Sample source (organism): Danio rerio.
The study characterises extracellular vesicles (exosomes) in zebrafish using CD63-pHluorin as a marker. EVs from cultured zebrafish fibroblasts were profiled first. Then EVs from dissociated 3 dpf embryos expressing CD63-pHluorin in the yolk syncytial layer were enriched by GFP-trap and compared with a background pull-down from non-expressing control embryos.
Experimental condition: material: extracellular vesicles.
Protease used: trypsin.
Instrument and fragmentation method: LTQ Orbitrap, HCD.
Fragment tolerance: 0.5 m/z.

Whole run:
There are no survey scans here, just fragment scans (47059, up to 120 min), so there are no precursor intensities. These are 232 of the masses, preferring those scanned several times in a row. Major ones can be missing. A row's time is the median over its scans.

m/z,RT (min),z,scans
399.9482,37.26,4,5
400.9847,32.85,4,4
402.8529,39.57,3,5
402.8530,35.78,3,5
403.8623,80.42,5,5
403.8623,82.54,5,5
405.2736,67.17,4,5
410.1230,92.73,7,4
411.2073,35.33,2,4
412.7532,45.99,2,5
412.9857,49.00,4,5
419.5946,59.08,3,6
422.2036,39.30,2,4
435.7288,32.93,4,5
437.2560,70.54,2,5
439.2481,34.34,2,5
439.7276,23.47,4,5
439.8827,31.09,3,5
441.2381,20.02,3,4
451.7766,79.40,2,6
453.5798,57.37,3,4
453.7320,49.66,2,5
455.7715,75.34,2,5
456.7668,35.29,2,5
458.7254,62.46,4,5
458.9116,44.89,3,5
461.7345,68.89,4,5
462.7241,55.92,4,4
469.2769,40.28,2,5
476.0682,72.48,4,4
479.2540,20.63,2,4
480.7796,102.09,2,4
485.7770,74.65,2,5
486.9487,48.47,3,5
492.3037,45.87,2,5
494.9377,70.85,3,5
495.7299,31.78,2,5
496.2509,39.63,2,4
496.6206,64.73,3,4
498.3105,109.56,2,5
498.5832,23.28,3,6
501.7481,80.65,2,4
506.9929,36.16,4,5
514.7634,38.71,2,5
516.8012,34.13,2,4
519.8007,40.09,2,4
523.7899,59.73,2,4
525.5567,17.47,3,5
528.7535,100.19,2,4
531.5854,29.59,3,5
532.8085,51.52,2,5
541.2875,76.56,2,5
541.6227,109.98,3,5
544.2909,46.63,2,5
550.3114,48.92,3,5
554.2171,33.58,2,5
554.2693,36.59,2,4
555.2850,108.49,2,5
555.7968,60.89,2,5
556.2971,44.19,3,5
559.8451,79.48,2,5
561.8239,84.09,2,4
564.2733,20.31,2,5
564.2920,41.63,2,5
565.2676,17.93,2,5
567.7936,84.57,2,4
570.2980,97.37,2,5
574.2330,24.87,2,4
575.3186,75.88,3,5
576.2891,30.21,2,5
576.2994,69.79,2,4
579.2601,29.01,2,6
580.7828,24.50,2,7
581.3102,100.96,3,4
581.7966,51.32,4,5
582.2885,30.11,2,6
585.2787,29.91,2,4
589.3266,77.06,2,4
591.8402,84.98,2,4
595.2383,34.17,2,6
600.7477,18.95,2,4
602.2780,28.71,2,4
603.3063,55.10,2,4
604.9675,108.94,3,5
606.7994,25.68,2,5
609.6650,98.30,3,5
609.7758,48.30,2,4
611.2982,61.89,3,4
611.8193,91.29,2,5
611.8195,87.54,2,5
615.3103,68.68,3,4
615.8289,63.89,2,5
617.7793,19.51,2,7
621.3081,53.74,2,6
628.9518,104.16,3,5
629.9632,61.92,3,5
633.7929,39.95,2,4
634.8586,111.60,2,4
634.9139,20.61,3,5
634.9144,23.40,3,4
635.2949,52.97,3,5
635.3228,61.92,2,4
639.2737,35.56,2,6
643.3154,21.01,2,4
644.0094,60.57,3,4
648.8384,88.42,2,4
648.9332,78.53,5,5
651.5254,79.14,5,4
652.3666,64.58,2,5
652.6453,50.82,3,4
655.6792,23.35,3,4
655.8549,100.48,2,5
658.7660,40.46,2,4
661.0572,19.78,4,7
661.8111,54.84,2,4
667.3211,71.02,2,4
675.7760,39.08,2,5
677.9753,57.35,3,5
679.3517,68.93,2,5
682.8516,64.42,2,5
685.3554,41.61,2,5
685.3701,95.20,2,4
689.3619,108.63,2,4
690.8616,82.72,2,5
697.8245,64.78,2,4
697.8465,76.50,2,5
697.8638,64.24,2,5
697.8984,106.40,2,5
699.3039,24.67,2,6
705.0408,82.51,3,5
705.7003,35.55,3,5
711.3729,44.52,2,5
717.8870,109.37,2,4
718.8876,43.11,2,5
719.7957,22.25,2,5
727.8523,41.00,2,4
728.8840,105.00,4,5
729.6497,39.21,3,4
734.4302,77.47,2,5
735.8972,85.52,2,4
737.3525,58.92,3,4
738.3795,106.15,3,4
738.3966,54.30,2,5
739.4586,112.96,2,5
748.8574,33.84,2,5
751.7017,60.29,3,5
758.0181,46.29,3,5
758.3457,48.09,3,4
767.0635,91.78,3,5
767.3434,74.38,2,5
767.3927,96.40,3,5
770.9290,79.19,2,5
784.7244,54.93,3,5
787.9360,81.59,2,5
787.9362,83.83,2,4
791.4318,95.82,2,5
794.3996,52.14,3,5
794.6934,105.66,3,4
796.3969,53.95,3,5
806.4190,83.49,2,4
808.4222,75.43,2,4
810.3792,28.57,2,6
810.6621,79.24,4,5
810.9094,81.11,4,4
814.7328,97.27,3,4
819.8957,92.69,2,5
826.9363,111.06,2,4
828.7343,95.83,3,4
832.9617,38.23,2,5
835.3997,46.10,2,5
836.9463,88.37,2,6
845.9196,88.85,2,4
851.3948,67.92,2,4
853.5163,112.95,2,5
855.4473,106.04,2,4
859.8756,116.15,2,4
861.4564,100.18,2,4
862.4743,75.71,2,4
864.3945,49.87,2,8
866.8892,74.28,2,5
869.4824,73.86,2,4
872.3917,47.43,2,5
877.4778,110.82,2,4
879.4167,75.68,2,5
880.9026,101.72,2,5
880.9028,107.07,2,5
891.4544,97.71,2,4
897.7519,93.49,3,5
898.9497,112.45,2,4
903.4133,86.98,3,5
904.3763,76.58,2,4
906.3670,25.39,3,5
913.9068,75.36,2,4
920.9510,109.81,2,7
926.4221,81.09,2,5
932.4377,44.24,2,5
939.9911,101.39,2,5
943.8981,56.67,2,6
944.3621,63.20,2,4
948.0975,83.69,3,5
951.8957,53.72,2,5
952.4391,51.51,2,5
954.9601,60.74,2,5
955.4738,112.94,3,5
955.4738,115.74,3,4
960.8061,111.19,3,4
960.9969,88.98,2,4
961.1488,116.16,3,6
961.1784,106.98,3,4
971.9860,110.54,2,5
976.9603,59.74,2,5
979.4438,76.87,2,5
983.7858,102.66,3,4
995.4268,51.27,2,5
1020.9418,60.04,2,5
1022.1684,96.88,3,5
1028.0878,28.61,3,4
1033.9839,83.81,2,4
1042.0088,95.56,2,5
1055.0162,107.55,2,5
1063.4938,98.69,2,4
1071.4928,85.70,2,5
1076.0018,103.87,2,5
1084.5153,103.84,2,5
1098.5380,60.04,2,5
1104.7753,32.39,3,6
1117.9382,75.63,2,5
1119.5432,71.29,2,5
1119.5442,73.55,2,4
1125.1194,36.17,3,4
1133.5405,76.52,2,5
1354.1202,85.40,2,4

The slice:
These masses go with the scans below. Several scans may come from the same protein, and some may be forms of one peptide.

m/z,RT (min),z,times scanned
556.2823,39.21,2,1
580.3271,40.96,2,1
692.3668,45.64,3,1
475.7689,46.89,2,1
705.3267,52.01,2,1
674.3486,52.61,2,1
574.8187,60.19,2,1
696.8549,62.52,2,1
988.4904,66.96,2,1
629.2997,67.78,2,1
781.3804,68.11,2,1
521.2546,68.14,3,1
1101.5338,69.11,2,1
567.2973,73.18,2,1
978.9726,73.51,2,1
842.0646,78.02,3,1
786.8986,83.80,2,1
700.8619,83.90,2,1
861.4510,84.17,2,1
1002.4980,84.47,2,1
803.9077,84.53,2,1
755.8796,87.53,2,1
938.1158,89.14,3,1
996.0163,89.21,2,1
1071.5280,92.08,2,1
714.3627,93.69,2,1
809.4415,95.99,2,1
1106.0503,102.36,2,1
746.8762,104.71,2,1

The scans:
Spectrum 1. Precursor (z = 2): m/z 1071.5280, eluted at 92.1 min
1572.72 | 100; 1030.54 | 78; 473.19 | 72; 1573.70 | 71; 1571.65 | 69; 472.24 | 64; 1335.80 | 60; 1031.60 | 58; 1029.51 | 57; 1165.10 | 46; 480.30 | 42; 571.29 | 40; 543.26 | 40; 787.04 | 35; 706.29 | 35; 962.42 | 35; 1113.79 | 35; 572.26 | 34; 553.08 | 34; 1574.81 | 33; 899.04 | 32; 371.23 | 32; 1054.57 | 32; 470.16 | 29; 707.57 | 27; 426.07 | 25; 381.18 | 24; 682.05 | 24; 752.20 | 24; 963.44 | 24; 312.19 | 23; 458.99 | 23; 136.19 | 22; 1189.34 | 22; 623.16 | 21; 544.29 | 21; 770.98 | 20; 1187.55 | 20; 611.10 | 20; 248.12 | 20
What it could be:
* TPIC[+57.0215]VPEASGTPPEIMDVTK	90%
Explained peaks: 248.12 y2; 312.19 b3; 472.24 b4; 543.26 a5; 571.29 b5; 706.29 y6; 1029.51 y9; 1187.55 y11; 1571.65 y15

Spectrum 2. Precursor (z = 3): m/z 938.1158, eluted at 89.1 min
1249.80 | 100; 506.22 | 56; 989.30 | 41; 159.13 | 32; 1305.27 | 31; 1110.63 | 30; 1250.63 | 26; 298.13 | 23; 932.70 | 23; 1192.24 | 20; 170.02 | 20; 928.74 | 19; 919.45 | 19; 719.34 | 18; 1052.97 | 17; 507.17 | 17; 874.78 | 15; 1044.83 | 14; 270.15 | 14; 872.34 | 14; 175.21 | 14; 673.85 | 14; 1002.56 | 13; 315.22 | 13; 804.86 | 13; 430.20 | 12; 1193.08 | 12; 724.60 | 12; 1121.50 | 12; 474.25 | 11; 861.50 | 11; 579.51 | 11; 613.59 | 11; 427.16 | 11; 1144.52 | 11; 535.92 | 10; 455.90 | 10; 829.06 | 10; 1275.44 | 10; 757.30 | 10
What it could be:
* WQDYDQDLYVGATVVRPGQDPYAR	90%
Explained peaks: 159.13 imm W; 175.21 y1; 298.13 b2-17; 315.22 b2; 430.20 b3; 506.22 y4; 507.17 y4 13C; 989.30 y18^2+; 1052.97 y19^2+; 1110.63 y20^2+; 1192.24 y21^2+; 1249.80 y22^2+

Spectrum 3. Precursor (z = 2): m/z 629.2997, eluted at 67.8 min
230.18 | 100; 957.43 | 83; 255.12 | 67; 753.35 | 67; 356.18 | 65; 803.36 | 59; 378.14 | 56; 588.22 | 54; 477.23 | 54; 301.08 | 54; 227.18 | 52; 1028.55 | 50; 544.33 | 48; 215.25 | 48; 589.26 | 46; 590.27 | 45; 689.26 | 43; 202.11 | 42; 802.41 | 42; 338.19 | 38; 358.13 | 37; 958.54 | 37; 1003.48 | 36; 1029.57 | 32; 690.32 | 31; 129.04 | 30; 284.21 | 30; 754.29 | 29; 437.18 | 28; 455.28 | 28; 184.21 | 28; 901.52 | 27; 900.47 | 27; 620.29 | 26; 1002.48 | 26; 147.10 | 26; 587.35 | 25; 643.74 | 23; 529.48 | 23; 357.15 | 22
What it could be:
* NDAGFYIVC[+57.0215]AK	99%
Explained peaks: 129.04 y1-18; 147.10 y1; 202.11 a2; 230.18 b2; 301.08 b3; 358.13 b4; 378.14 y3; 477.23 y4; 590.27 y5; 620.29 p-18^2+; 753.35 y6; 754.29 y6 13C; 900.47 y7; 957.43 y8; 958.54 y8 13C; 1028.55 y9; 1029.57 y9 13C

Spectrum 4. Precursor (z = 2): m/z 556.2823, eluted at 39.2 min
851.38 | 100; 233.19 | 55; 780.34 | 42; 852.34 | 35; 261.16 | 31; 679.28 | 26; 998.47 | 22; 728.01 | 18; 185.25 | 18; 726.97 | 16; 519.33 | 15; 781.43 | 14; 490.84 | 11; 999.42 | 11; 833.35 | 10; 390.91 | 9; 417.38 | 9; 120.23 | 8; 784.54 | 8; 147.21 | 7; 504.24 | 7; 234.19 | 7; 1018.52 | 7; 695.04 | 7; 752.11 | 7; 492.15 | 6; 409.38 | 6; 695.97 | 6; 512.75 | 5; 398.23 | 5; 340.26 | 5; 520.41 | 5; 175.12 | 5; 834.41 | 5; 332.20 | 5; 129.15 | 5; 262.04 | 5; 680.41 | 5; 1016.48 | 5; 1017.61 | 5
What it could be:
* IFATC[+57.0215]GSTVR	99%
Explained peaks: 120.23 imm F; 175.12 y1; 233.19 a2; 261.16 b2; 332.20 b3; 340.26 y6^2+; 390.91 y7^2+; 417.38 y8-18^2+; 490.84 y9-18^2+; 519.33 y5; 520.41 y5 13C; 679.28 y6; 680.41 y6 13C; 780.34 y7; 781.43 y7 13C; 833.35 y8-18; 851.38 y8; 852.34 y8 13C; 998.47 y9; 999.42 y9 13C

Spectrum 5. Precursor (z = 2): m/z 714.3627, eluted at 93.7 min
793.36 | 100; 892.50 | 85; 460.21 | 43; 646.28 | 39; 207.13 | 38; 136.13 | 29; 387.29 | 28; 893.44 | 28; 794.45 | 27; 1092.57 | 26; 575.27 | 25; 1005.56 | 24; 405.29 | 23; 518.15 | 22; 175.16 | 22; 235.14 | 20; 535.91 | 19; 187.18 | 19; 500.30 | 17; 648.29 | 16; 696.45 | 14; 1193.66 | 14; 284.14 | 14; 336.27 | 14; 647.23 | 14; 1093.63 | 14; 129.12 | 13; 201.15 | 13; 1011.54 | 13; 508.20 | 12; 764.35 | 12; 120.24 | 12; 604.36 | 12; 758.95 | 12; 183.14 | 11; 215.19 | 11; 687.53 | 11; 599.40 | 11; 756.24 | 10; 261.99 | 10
What it could be:
* SFTSLVFAN[+0.9840]GVER	99%
Explained peaks: 175.16 y1; 207.13 a2; 235.14 b2; 336.27 b3; 405.29 b4-18; 460.21 y4; 508.20 a5; 575.27 y5; 646.28 y6; 647.23 y6 13C; 764.35 b7-18; 793.36 y7; 794.45 y7 13C; 892.50 y8; 893.44 y8 13C; 1005.56 y9; 1092.57 y10; 1093.63 y10 13C; 1193.66 y11

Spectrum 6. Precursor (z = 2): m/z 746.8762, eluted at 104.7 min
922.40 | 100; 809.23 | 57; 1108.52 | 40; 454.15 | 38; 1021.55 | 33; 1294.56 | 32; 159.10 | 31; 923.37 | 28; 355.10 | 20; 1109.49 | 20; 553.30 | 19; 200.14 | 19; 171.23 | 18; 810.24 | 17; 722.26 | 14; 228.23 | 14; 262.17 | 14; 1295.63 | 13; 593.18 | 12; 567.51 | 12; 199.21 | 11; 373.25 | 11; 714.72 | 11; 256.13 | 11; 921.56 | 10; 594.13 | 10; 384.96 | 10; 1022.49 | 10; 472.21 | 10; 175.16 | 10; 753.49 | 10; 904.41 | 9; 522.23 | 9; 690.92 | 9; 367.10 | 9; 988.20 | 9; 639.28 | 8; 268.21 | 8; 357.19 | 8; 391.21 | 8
What it could be:
* VVWSVISEAMESR	99%
Explained peaks: 159.10 imm W; 171.23 a2; 175.16 y1; 199.21 b2; 262.17 y2; 357.19 a3; 367.10 b3-18; 373.25 y3-18; 391.21 y3; 454.15 b4-18; 472.21 b4; 522.23 y4; 553.30 b5-18; 593.18 y5; 722.26 y6; 753.49 b7-18; 809.23 y7; 810.24 y7 13C; 904.41 y8-18; 922.40 y8; 923.37 y8 13C; 1021.55 y9; 1022.49 y9 13C; 1108.52 y10; 1109.49 y10 13C; 1294.56 y11; 1295.63 y11 13C

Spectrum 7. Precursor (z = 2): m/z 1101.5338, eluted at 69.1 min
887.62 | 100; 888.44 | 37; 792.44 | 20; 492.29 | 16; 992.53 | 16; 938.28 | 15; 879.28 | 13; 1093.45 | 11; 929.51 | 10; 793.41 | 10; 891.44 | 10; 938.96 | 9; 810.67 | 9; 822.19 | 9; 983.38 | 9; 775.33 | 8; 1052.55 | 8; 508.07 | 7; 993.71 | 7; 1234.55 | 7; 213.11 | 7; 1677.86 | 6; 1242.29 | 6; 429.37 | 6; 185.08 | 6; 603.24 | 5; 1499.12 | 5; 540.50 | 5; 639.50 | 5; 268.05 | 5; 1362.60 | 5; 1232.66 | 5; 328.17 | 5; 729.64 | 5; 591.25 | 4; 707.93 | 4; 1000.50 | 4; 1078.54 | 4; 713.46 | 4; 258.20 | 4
What it could be:
* VLDTPGPC[+57.0215]QEITVSNVSEEK	99%
Explained peaks: 185.08 a2; 213.11 b2; 258.20 y2-18; 328.17 b3; 429.37 b4; 492.29 y4; 591.25 y5; 775.33 y7-17; 792.44 y7; 793.41 y7 13C; 810.67 y14^2+; 887.62 y16^2+; 891.44 y8; 938.28 y17^2+; 992.53 y9; 993.71 y9 13C; 1093.45 p-17^2+; 1234.55 y11; 1362.60 y12

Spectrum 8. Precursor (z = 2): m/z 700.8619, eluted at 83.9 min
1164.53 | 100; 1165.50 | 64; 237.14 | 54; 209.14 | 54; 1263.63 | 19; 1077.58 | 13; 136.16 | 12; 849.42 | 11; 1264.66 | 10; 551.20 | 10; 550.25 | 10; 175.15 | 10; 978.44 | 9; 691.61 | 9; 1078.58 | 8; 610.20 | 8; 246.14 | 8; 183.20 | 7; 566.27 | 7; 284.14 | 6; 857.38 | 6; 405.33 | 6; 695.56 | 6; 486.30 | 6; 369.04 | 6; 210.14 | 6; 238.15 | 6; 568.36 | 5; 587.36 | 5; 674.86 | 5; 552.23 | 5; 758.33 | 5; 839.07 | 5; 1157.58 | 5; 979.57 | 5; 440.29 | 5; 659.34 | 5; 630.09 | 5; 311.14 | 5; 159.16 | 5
What it could be:
* HVSVEALDFIDR	99%
Explained peaks: 175.15 y1; 209.14 a2; 237.14 b2; 405.33 b4-18; 550.25 y4; 552.23 b5; 691.61 p-18^2+; 849.42 y7; 978.44 y8; 979.57 y8 13C; 1077.58 y9; 1078.58 y9 13C; 1164.53 y10; 1165.50 y10 13C; 1263.63 y11; 1264.66 y11 13C

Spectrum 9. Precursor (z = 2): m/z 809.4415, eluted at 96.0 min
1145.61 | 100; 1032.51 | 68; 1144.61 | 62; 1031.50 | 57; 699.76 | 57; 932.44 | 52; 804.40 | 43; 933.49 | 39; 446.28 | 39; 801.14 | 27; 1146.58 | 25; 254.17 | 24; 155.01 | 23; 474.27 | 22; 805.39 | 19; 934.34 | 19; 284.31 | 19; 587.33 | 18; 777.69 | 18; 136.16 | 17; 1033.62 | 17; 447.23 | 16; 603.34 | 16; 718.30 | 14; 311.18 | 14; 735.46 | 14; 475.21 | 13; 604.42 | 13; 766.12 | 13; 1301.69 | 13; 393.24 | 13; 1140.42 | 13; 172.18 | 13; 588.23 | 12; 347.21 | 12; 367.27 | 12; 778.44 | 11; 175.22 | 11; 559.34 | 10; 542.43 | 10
What it could be:
* YGPGVLVQSNPIFAR	99%
Explained peaks: 175.22 y1; 347.21 a4; 393.24 y3; 446.28 a5; 474.27 b5; 559.34 a6; 587.33 b6; 603.34 y5; 699.76 y13^2+; 804.40 y7; 805.39 y7 13C; 932.44 y8; 933.49 y8 13C; 1031.50 y9; 1144.61 y10

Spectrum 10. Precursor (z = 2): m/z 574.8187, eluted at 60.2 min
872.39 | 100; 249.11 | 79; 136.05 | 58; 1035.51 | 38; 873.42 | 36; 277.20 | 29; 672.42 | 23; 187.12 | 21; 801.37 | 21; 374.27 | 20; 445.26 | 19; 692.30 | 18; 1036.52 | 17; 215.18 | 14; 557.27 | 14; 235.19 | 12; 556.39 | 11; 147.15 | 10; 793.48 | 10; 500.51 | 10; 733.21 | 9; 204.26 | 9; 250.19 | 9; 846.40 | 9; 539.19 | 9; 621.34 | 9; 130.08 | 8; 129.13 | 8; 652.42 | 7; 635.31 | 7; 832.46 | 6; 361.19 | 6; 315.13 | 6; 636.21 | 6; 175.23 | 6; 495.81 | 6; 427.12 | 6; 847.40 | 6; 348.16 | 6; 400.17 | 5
What it could be:
* IYAENIAGIGK	99%
Explained peaks: 129.13 y1-18; 130.08 y1-17; 136.05 imm Y; 147.15 y1; 187.12 y2-17; 204.26 y2; 249.11 a2; 277.20 b2; 348.16 b3; 374.27 y4; 445.26 y5; 672.42 y7; 801.37 y8; 832.46 b8; 872.39 y9; 873.42 y9 13C; 1035.51 y10; 1036.52 y10 13C

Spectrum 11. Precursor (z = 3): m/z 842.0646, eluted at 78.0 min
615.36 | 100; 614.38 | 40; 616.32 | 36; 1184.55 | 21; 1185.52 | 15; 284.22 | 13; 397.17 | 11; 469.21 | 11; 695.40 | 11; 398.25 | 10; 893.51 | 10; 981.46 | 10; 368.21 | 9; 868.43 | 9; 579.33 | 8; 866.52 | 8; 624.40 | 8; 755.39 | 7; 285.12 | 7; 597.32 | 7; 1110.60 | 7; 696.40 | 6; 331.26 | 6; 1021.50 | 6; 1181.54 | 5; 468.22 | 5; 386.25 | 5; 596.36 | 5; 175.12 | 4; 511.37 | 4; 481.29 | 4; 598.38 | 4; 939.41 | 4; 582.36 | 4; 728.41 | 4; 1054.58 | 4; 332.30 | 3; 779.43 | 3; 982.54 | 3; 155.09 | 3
What it could be:
* GGYHQLVIADC[+57.0215]EAEDSTVYQIR	99%
Explained peaks: 175.12 y1; 397.17 b4-18; 579.33 y4; 755.39 b7; 779.43 y6; 866.52 y7; 868.43 b8; 939.41 b9; 981.46 y8; 1054.58 b10; 1110.60 y9; 1181.54 y10

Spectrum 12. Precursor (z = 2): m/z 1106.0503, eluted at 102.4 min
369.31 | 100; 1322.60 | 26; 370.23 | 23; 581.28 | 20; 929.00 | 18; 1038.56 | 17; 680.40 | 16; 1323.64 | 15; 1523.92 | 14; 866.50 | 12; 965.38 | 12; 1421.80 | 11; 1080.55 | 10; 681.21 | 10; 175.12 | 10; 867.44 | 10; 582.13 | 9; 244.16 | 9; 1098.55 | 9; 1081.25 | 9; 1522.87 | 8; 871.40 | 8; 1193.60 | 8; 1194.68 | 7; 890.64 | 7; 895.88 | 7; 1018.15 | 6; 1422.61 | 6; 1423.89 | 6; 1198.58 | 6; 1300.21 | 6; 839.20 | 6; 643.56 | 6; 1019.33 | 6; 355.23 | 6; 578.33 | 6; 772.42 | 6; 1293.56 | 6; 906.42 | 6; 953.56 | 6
What it could be:
* FGIDQQTVELDVADVPDPPR	99%
Explained peaks: 175.12 y1; 369.31 y3; 370.23 y3 13C; 581.28 y5; 582.13 y5 13C; 680.40 y6; 772.42 b7-18; 866.50 y8; 871.40 b8-18; 965.38 y9; 1080.55 y10; 1193.60 y11; 1322.60 y12; 1323.64 y12 13C; 1421.80 y13; 1422.61 y13 13C; 1522.87 y14

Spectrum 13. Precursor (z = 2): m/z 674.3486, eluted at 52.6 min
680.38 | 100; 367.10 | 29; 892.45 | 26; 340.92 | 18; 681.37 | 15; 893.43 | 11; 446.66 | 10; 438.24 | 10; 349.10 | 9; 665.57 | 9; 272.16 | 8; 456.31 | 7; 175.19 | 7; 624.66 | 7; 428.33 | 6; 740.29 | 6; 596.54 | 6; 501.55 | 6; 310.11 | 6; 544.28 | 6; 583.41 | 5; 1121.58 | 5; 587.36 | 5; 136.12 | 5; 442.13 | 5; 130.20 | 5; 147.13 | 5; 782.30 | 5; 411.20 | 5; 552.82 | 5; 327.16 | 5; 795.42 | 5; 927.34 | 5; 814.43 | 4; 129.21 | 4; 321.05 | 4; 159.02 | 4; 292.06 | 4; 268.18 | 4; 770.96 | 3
What it could be:
* EPTGAPDPPTIPR	99%
Explained peaks: 175.19 y1; 272.16 y2; 310.11 b3-18; 340.92 y6^2+; 367.10 b4-18; 428.33 a5; 438.24 b5-18; 446.66 y8^2+; 456.31 b5; 583.41 y5; 665.57 p-18^2+; 680.38 y6; 681.37 y6 13C; 795.42 y7; 892.45 y8; 893.43 y8 13C; 1121.58 y11

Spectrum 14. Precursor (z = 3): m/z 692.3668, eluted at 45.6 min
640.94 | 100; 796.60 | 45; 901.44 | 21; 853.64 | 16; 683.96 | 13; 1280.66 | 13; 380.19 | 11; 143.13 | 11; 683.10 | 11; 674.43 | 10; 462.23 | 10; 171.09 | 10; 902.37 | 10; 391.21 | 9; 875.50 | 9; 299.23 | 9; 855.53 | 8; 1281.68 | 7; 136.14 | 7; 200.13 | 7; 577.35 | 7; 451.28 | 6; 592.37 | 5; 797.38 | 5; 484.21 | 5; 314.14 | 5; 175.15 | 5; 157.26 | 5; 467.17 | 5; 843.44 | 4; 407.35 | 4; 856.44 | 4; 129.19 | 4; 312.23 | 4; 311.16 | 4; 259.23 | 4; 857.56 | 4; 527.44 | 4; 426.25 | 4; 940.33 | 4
What it could be:
* AVAQNPVDPPGKPEVTNVSR	90%
Explained peaks: 143.13 a2; 171.09 b2; 175.15 y1; 451.28 y8^2+; 467.17 b5-17; 484.21 b5; 592.37 y11^2+; 640.94 y12^2+; 796.60 y15^2+; 853.64 y16^2+; 875.50 b9-17; 901.44 y8; 902.37 y8 13C; 1280.66 y12; 1281.68 y12 13C

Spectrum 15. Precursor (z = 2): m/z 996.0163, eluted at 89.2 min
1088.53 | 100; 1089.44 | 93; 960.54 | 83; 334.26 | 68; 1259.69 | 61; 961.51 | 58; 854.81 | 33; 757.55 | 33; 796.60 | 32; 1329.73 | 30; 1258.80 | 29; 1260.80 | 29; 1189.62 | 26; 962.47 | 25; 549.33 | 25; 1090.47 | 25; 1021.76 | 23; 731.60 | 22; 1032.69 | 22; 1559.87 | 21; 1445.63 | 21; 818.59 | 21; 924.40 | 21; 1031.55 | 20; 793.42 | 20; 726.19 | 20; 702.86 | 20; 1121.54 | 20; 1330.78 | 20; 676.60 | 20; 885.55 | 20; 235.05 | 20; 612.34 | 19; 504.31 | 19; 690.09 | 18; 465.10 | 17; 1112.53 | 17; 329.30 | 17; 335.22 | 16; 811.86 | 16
What it could be:
* VYAVNDAGIGAPSNISMAIK	90%
Explained peaks: 235.05 a2; 334.26 b3; 549.33 y5; 885.55 b9-18; 960.54 y9 or b10; 1031.55 y10 or b11; 1088.53 y11; 1258.80 y13; 1329.73 y14; 1330.78 y14 13C

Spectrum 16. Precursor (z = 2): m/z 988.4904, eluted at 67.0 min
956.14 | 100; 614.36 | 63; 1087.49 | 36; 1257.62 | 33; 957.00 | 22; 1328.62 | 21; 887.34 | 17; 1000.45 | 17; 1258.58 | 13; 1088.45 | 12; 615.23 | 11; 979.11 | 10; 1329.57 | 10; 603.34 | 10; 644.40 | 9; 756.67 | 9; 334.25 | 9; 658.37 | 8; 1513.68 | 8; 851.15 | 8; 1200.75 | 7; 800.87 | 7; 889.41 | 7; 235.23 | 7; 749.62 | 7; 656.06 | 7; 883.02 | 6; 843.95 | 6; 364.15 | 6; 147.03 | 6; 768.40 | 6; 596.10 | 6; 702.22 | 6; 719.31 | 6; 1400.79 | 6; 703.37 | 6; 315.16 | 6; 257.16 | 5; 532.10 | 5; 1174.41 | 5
What it could be:
* VYAENAAGLSLASDPSPSAR	90%
Explained peaks: 235.23 a2; 315.16 y3-18; 334.25 b3; 614.36 y6; 615.23 y6 13C; 702.22 b7-17; 719.31 b7; 887.34 y9; 889.41 b9; 979.11 p-18^2+; 1000.45 y10; 1087.49 y11; 1088.45 y11 13C; 1200.75 y12; 1257.62 y13; 1258.58 y13 13C; 1328.62 y14; 1329.57 y14 13C; 1513.68 y16

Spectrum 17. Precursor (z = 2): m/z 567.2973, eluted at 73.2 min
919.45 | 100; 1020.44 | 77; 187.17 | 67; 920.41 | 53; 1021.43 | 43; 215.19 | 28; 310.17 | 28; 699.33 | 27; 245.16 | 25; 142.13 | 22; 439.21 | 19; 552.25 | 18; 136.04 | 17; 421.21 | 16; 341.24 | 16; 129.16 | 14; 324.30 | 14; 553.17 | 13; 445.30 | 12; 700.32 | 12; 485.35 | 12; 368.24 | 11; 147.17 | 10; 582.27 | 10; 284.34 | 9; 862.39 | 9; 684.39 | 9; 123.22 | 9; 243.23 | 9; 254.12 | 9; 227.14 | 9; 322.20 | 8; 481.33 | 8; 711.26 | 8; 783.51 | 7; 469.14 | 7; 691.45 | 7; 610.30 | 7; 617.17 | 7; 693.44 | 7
What it could be:
* ITGYFIEYK	99%
Explained peaks: 129.16 y1-18; 136.04 imm Y; 147.17 y1; 187.17 a2; 215.19 b2; 254.12 b3-18; 310.17 y2; 341.24 y5-18^2+; 421.21 y3-18; 439.21 y3; 552.25 y4; 582.27 b5; 699.33 y5; 700.32 y5 13C; 862.39 y6; 919.45 y7; 920.41 y7 13C; 1020.44 y8; 1021.43 y8 13C

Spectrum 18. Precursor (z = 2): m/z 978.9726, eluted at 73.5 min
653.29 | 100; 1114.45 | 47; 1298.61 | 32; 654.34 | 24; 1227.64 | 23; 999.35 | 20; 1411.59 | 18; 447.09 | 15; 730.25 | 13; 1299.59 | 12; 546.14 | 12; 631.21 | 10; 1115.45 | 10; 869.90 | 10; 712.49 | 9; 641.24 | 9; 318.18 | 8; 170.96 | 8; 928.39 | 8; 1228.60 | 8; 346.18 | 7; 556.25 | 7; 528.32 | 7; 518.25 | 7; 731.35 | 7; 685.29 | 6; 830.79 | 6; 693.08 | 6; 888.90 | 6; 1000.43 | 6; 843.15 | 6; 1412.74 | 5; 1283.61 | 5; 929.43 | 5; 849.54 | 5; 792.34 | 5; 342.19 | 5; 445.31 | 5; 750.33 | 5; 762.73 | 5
What it could be:
* TSEEVLAIDAC[+57.0215]DPPANVR	99%
Explained peaks: 170.96 b2-18; 318.18 b3; 447.09 b4; 518.25 a5; 528.32 b5-18; 546.14 b5; 556.25 y5; 631.21 a6; 641.24 b6-18; 653.29 y6; 654.34 y6 13C; 730.25 b7; 731.35 b7 13C; 750.33 y7-18; 928.39 y8; 929.43 y8 13C; 999.35 y9; 1000.43 y9 13C; 1114.45 y10; 1115.45 y10 13C; 1227.64 y11; 1228.60 y11 13C; 1298.61 y12; 1299.59 y12 13C; 1411.59 y13; 1412.74 y13 13C

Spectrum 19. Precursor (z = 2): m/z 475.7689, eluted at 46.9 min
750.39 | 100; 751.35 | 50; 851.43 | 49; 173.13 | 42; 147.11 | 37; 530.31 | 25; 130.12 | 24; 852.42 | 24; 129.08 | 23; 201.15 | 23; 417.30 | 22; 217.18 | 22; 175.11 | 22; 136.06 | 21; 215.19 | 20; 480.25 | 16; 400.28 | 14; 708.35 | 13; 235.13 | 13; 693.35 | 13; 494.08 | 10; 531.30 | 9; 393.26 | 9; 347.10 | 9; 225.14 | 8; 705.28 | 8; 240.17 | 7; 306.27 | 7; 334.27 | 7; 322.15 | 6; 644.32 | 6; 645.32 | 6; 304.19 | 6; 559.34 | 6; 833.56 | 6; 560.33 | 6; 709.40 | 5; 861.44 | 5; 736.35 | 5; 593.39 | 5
What it could be:
* VTGYIIER	99%
Explained peaks: 136.06 imm Y; 173.13 a2; 175.11 y1; 201.15 b2; 240.17 b3-18; 304.19 y2; 347.10 y5^2+; 400.28 y3-17; 417.30 y3; 530.31 y4; 531.30 y4 13C; 693.35 y5; 750.39 y6; 751.35 y6 13C; 833.56 y7-18; 851.43 y7; 852.42 y7 13C

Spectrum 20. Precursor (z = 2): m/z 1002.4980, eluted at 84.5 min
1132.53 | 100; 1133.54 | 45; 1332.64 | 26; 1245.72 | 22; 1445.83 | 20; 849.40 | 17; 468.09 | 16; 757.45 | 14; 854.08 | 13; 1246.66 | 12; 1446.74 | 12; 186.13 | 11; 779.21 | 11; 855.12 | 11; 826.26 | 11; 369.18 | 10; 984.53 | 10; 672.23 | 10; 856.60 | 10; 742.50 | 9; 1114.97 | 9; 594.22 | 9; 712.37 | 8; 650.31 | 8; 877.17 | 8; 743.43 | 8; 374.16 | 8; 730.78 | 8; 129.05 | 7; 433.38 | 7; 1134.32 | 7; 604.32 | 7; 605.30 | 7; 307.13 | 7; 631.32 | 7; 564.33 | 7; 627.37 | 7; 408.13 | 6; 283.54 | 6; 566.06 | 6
What it could be:
* NANC[+57.0215]VLSLPSVSTGPVTC[+57.0215]K	99%
Explained peaks: 129.05 y1-18; 186.13 b2; 307.13 y2; 408.13 y3; 604.32 y5; 672.23 b6; 742.50 b7-17; 849.40 y8; 1132.53 y11; 1133.54 y11 13C; 1245.72 y12; 1246.66 y12 13C; 1332.64 y13; 1445.83 y14; 1446.74 y14 13C

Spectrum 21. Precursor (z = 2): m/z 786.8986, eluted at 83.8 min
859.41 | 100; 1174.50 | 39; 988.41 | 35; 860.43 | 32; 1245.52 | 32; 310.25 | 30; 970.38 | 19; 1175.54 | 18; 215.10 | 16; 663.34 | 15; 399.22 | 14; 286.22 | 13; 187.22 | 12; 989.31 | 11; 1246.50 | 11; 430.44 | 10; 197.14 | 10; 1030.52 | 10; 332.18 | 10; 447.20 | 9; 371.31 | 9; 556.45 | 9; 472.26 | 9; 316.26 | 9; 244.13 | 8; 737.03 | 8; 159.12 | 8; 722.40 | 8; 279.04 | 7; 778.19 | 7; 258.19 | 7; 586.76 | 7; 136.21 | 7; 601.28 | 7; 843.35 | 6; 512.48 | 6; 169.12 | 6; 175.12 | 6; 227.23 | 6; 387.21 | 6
What it could be:
* ITIAWEPVTDDGGAK	99%
Explained peaks: 159.12 imm W; 187.22 a2; 197.14 b2-18; 215.10 b2; 258.19 y3-17; 310.25 b3-18; 332.18 y4; 371.31 a4; 399.22 b4; 430.44 y9^2+; 447.20 y5; 663.34 y7; 859.41 y9; 860.43 y9 13C; 970.38 y10-18; 988.41 y10; 989.31 y10 13C; 1174.50 y11; 1175.54 y11 13C; 1245.52 y12; 1246.50 y12 13C

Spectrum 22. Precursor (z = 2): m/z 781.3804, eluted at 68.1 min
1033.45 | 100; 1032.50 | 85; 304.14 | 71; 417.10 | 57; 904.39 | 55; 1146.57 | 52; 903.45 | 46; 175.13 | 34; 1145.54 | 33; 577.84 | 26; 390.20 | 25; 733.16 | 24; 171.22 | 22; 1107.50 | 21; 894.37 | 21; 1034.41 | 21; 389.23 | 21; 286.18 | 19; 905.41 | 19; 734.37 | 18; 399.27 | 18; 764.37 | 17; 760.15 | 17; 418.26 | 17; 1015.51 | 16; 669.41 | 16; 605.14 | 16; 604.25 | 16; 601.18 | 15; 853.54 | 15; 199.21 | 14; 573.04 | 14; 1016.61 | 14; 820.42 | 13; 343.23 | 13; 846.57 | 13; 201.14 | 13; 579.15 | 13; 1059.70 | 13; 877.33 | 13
What it could be:
* STDLIEGLEYEHR	99%
Explained peaks: 171.22 b2-18; 175.13 y1; 286.18 b3-18; 304.14 b3; 389.23 a4; 399.27 b4-18; 417.10 b4; 418.26 b4 13C; 604.25 y4; 846.57 y6; 903.45 y7; 1015.51 y8-17; 1032.50 y8; 1145.54 y9

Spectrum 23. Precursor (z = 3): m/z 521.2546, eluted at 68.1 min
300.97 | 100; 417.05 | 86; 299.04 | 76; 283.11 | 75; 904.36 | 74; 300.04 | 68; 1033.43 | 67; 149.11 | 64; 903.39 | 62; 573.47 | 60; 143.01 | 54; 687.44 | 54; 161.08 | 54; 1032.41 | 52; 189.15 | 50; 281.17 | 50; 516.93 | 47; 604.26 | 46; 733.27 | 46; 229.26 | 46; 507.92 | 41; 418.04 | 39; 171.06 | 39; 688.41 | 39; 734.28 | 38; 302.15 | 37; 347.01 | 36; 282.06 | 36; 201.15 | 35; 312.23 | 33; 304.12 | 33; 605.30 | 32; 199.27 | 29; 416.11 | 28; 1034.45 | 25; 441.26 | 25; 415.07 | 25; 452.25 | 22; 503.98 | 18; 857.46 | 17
The same neutral mass as scan 22, in a different charge state and at about the same time. The peaks in common include that scan's b3, b4, y4, y7 and y8.
What it could be:
* STDLIEGLEYEHR	99%
Explained peaks: 161.08 a2; 171.06 b2-18; 189.15 b2; 283.11 y6^3+; 304.12 b3; 312.23 y2; 417.05 b4; 441.26 y3; 452.25 y7^2+; 516.93 y8^2+; 573.47 y9^2+; 604.26 y4; 687.44 y11^2+; 733.27 y5; 903.39 y7; 1032.41 y8

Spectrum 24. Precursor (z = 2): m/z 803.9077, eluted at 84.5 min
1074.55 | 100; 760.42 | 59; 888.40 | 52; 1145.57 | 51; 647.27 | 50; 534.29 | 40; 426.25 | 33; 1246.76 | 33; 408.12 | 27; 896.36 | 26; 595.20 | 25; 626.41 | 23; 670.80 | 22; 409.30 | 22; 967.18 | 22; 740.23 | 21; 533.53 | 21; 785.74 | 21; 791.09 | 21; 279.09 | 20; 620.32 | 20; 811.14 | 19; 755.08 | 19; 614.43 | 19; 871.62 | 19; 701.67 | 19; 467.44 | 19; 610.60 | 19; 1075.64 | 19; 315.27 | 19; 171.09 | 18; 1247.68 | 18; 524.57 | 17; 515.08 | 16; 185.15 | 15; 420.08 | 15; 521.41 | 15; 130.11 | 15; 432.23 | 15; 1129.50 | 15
What it could be:
* ESGSTAWQLINSSVK	99%
Explained peaks: 130.11 y1-17; 420.08 y4; 515.08 b6-18; 534.29 y5; 647.27 y6; 760.42 y7; 888.40 y8; 1074.55 y9; 1075.64 y9 13C; 1145.57 y10; 1246.76 y11; 1247.68 y11 13C

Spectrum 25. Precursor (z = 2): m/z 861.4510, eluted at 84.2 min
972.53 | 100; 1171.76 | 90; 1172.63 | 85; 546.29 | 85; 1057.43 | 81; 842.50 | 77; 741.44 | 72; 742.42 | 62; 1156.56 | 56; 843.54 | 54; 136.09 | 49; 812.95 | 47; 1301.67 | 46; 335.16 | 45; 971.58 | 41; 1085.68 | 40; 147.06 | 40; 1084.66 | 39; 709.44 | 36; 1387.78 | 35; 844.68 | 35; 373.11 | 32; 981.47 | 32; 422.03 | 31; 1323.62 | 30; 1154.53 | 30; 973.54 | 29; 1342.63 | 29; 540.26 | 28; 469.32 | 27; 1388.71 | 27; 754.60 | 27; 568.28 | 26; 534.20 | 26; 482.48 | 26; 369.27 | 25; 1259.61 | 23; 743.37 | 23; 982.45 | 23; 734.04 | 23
What it could be:
* YGNSESLETPSAILIK	99%
Explained peaks: 147.06 y1; 335.16 b3; 373.11 y3; 422.03 b4 or y8^2+; 469.32 y4-17; 534.20 b5-17; 741.44 y7; 842.50 y8; 843.54 y8 13C; 971.58 y9; 981.47 b9; 982.45 b9 13C; 1084.66 y10; 1171.76 y11; 1387.78 y13; 1388.71 y13 13C

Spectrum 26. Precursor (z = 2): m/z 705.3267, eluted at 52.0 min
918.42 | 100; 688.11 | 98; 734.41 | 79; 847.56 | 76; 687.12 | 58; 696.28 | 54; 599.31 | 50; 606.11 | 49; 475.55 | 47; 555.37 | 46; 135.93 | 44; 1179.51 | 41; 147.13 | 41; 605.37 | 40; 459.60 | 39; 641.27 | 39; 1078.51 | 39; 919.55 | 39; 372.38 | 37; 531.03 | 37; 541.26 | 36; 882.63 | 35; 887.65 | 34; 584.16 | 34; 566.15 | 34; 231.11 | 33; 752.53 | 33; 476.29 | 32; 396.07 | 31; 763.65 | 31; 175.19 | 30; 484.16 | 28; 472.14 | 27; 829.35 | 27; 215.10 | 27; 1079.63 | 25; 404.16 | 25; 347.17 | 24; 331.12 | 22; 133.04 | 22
What it could be:
* ETTC[+57.0215]AIEELSEK	99%
Explained peaks: 147.13 y1; 231.11 b2; 476.29 y4; 605.37 y5; 696.28 p-18^2+; 734.41 y6; 829.35 y7-18; 847.56 y7; 918.42 y8; 919.55 y8 13C; 1078.51 y9; 1079.63 y9 13C; 1179.51 y10

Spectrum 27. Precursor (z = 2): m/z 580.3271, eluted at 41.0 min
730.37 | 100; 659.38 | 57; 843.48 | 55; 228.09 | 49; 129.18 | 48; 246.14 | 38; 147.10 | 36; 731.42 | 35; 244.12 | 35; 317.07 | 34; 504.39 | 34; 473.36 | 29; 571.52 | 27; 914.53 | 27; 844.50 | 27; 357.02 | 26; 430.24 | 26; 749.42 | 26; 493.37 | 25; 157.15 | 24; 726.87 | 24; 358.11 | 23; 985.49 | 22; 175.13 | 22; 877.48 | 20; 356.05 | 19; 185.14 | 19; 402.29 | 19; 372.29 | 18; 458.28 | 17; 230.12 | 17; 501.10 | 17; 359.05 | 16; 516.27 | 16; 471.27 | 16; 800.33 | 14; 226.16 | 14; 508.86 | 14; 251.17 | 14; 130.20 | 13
What it could be:
* SSAALAWTKPK	99%
Explained peaks: 129.18 y1-18; 147.10 y1 or a2; 157.15 b2-18; 175.13 b2; 226.16 y2-18; 228.09 b3-18; 244.12 y2; 246.14 b3; 317.07 b4; 372.29 y3; 430.24 b5; 473.36 y4; 493.37 y9^2+; 571.52 p-18^2+; 659.38 y5; 730.37 y6; 731.42 y6 13C; 843.48 y7; 844.50 y7 13C; 914.53 y8; 985.49 y9

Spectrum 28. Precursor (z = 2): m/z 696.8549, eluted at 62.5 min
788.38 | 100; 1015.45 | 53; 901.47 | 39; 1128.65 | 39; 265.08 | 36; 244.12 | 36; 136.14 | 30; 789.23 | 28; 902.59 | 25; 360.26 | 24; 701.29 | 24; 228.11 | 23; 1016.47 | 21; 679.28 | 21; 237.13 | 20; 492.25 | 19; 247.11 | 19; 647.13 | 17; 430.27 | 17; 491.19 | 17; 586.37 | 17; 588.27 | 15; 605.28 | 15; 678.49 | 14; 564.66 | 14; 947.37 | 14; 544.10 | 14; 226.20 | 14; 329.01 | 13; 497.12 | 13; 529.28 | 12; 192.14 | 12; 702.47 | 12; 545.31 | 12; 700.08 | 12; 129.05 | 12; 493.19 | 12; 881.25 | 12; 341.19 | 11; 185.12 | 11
What it could be:
* YTINISN[+0.9840]GVGEPK	98%
Explained peaks: 129.05 y1-18; 226.20 y2-18; 237.13 a2; 244.12 y2; 247.11 b2-18; 265.08 b2; 360.26 b3-18; 430.27 y4; 492.25 b4; 529.28 y5; 586.37 y6; 588.27 b5-17; 605.28 b5; 701.29 y7; 702.47 y7 13C; 788.38 y8; 789.23 y8 13C; 901.47 y9; 902.59 y9 13C; 1015.45 y10; 1016.47 y10 13C; 1128.65 y11

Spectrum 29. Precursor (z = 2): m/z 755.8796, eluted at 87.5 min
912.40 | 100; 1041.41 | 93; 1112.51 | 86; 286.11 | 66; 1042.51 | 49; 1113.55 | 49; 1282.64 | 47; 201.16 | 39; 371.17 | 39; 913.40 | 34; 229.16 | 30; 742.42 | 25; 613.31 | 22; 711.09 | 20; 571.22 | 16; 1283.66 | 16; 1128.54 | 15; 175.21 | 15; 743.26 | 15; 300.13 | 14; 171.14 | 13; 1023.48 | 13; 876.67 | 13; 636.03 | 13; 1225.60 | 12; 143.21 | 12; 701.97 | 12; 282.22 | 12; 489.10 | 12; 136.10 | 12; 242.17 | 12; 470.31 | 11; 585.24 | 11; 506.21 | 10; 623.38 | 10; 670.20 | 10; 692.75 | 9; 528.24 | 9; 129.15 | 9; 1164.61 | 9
What it could be:
* VEGLAEGLEYQFR	99%
Explained peaks: 136.10 imm Y; 175.21 y1; 201.16 a2; 229.16 b2; 286.11 b3; 371.17 a4; 470.31 b5; 613.31 y4; 742.42 y5; 743.26 y5 13C; 912.40 y7; 913.40 y7 13C; 1023.48 y8-18; 1041.41 y8; 1042.51 y8 13C; 1112.51 y9; 1113.55 y9 13C; 1225.60 y10; 1282.64 y11; 1283.66 y11 13C

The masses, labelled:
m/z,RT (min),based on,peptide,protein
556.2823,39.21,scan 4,IFATC[+57.0215]GSTVR,ttn.1
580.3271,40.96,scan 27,SSAALAWTKPK,ttn.1
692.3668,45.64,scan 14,AVAQNPVDPPGKPEVTNVSR,ttn.1
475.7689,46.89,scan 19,VTGYIIER,ttn.1
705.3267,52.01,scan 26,ETTC[+57.0215]AIEELSEK,ttn.1
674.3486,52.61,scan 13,EPTGAPDPPTIPR,ttn.1
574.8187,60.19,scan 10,IYAENIAGIGK,ttn.1
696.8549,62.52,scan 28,YTINISN[+0.9840]GVGEPK,ttn.1
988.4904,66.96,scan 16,VYAENAAGLSLASDPSPSAR,ttn.1
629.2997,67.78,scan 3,NDAGFYIVC[+57.0215]AK,ttn.1
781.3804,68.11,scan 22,STDLIEGLEYEHR,ttn.1
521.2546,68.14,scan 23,STDLIEGLEYEHR,ttn.1
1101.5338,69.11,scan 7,VLDTPGPC[+57.0215]QEITVSNVSEEK,ttn.1
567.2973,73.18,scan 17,ITGYFIEYK,ttn.1
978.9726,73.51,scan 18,TSEEVLAIDAC[+57.0215]DPPANVR,ttn.1
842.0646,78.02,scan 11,GGYHQLVIADC[+57.0215]EAEDSTVYQIR,ttn.1
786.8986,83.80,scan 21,ITIAWEPVTDDGGAK,ttn.1
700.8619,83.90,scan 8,HVSVEALDFIDR,ttn.1
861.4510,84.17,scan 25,YGNSESLETPSAILIK,ttn.1
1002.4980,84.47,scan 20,NANC[+57.0215]VLSLPSVSTGPVTC[+57.0215]K,ttn.1
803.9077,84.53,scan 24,ESGSTAWQLINSSVK,ttn.1
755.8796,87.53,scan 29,VEGLAEGLEYQFR,ttn.1
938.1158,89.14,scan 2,WQDYDQDLYVGATVVRPGQDPYAR,galnt2
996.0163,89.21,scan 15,VYAVNDAGIGAPSNISMAIK,ttn.1
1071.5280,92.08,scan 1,TPIC[+57.0215]VPEASGTPPEIMDVTK,ttn.1
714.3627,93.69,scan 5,SFTSLVFAN[+0.9840]GVER,ttn.1
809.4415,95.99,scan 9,YGPGVLVQSNPIFAR,ttn.1
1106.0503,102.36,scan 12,FGIDQQTVELDVADVPDPPR,ttn.1
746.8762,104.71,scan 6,VVWSVISEAMESR,ttn.1

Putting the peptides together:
- Scans 1, 3, 4, 5, 6, 7, 8, 9, 10, 11, 12, 13, 14, 15, 16, 17, 18, 19, 20, 21, 22, 23, 24, 25, 26, 27, 28 and 29: 27 peptides of Titin isoform X4 (ttn.1, A0AC58GHI6). These scans cover residues 19970-19980, 20025-20032, 20366-20385, 21067-21084, 21292-21306, 21320-21332, 21651-21663, 21730-21741, 22535-22554, 23090-23104, 23210-23222, 23241-23260, 23328-23346, 23445-23464, 23528-23542, 23645-23657, 24300-24312, 24631-24661, 24668-24676, 24942-24951, 25108-25123, 25286-25307, 25385-25408, 25411-25430 and 25777-25788 of its 27519 residues.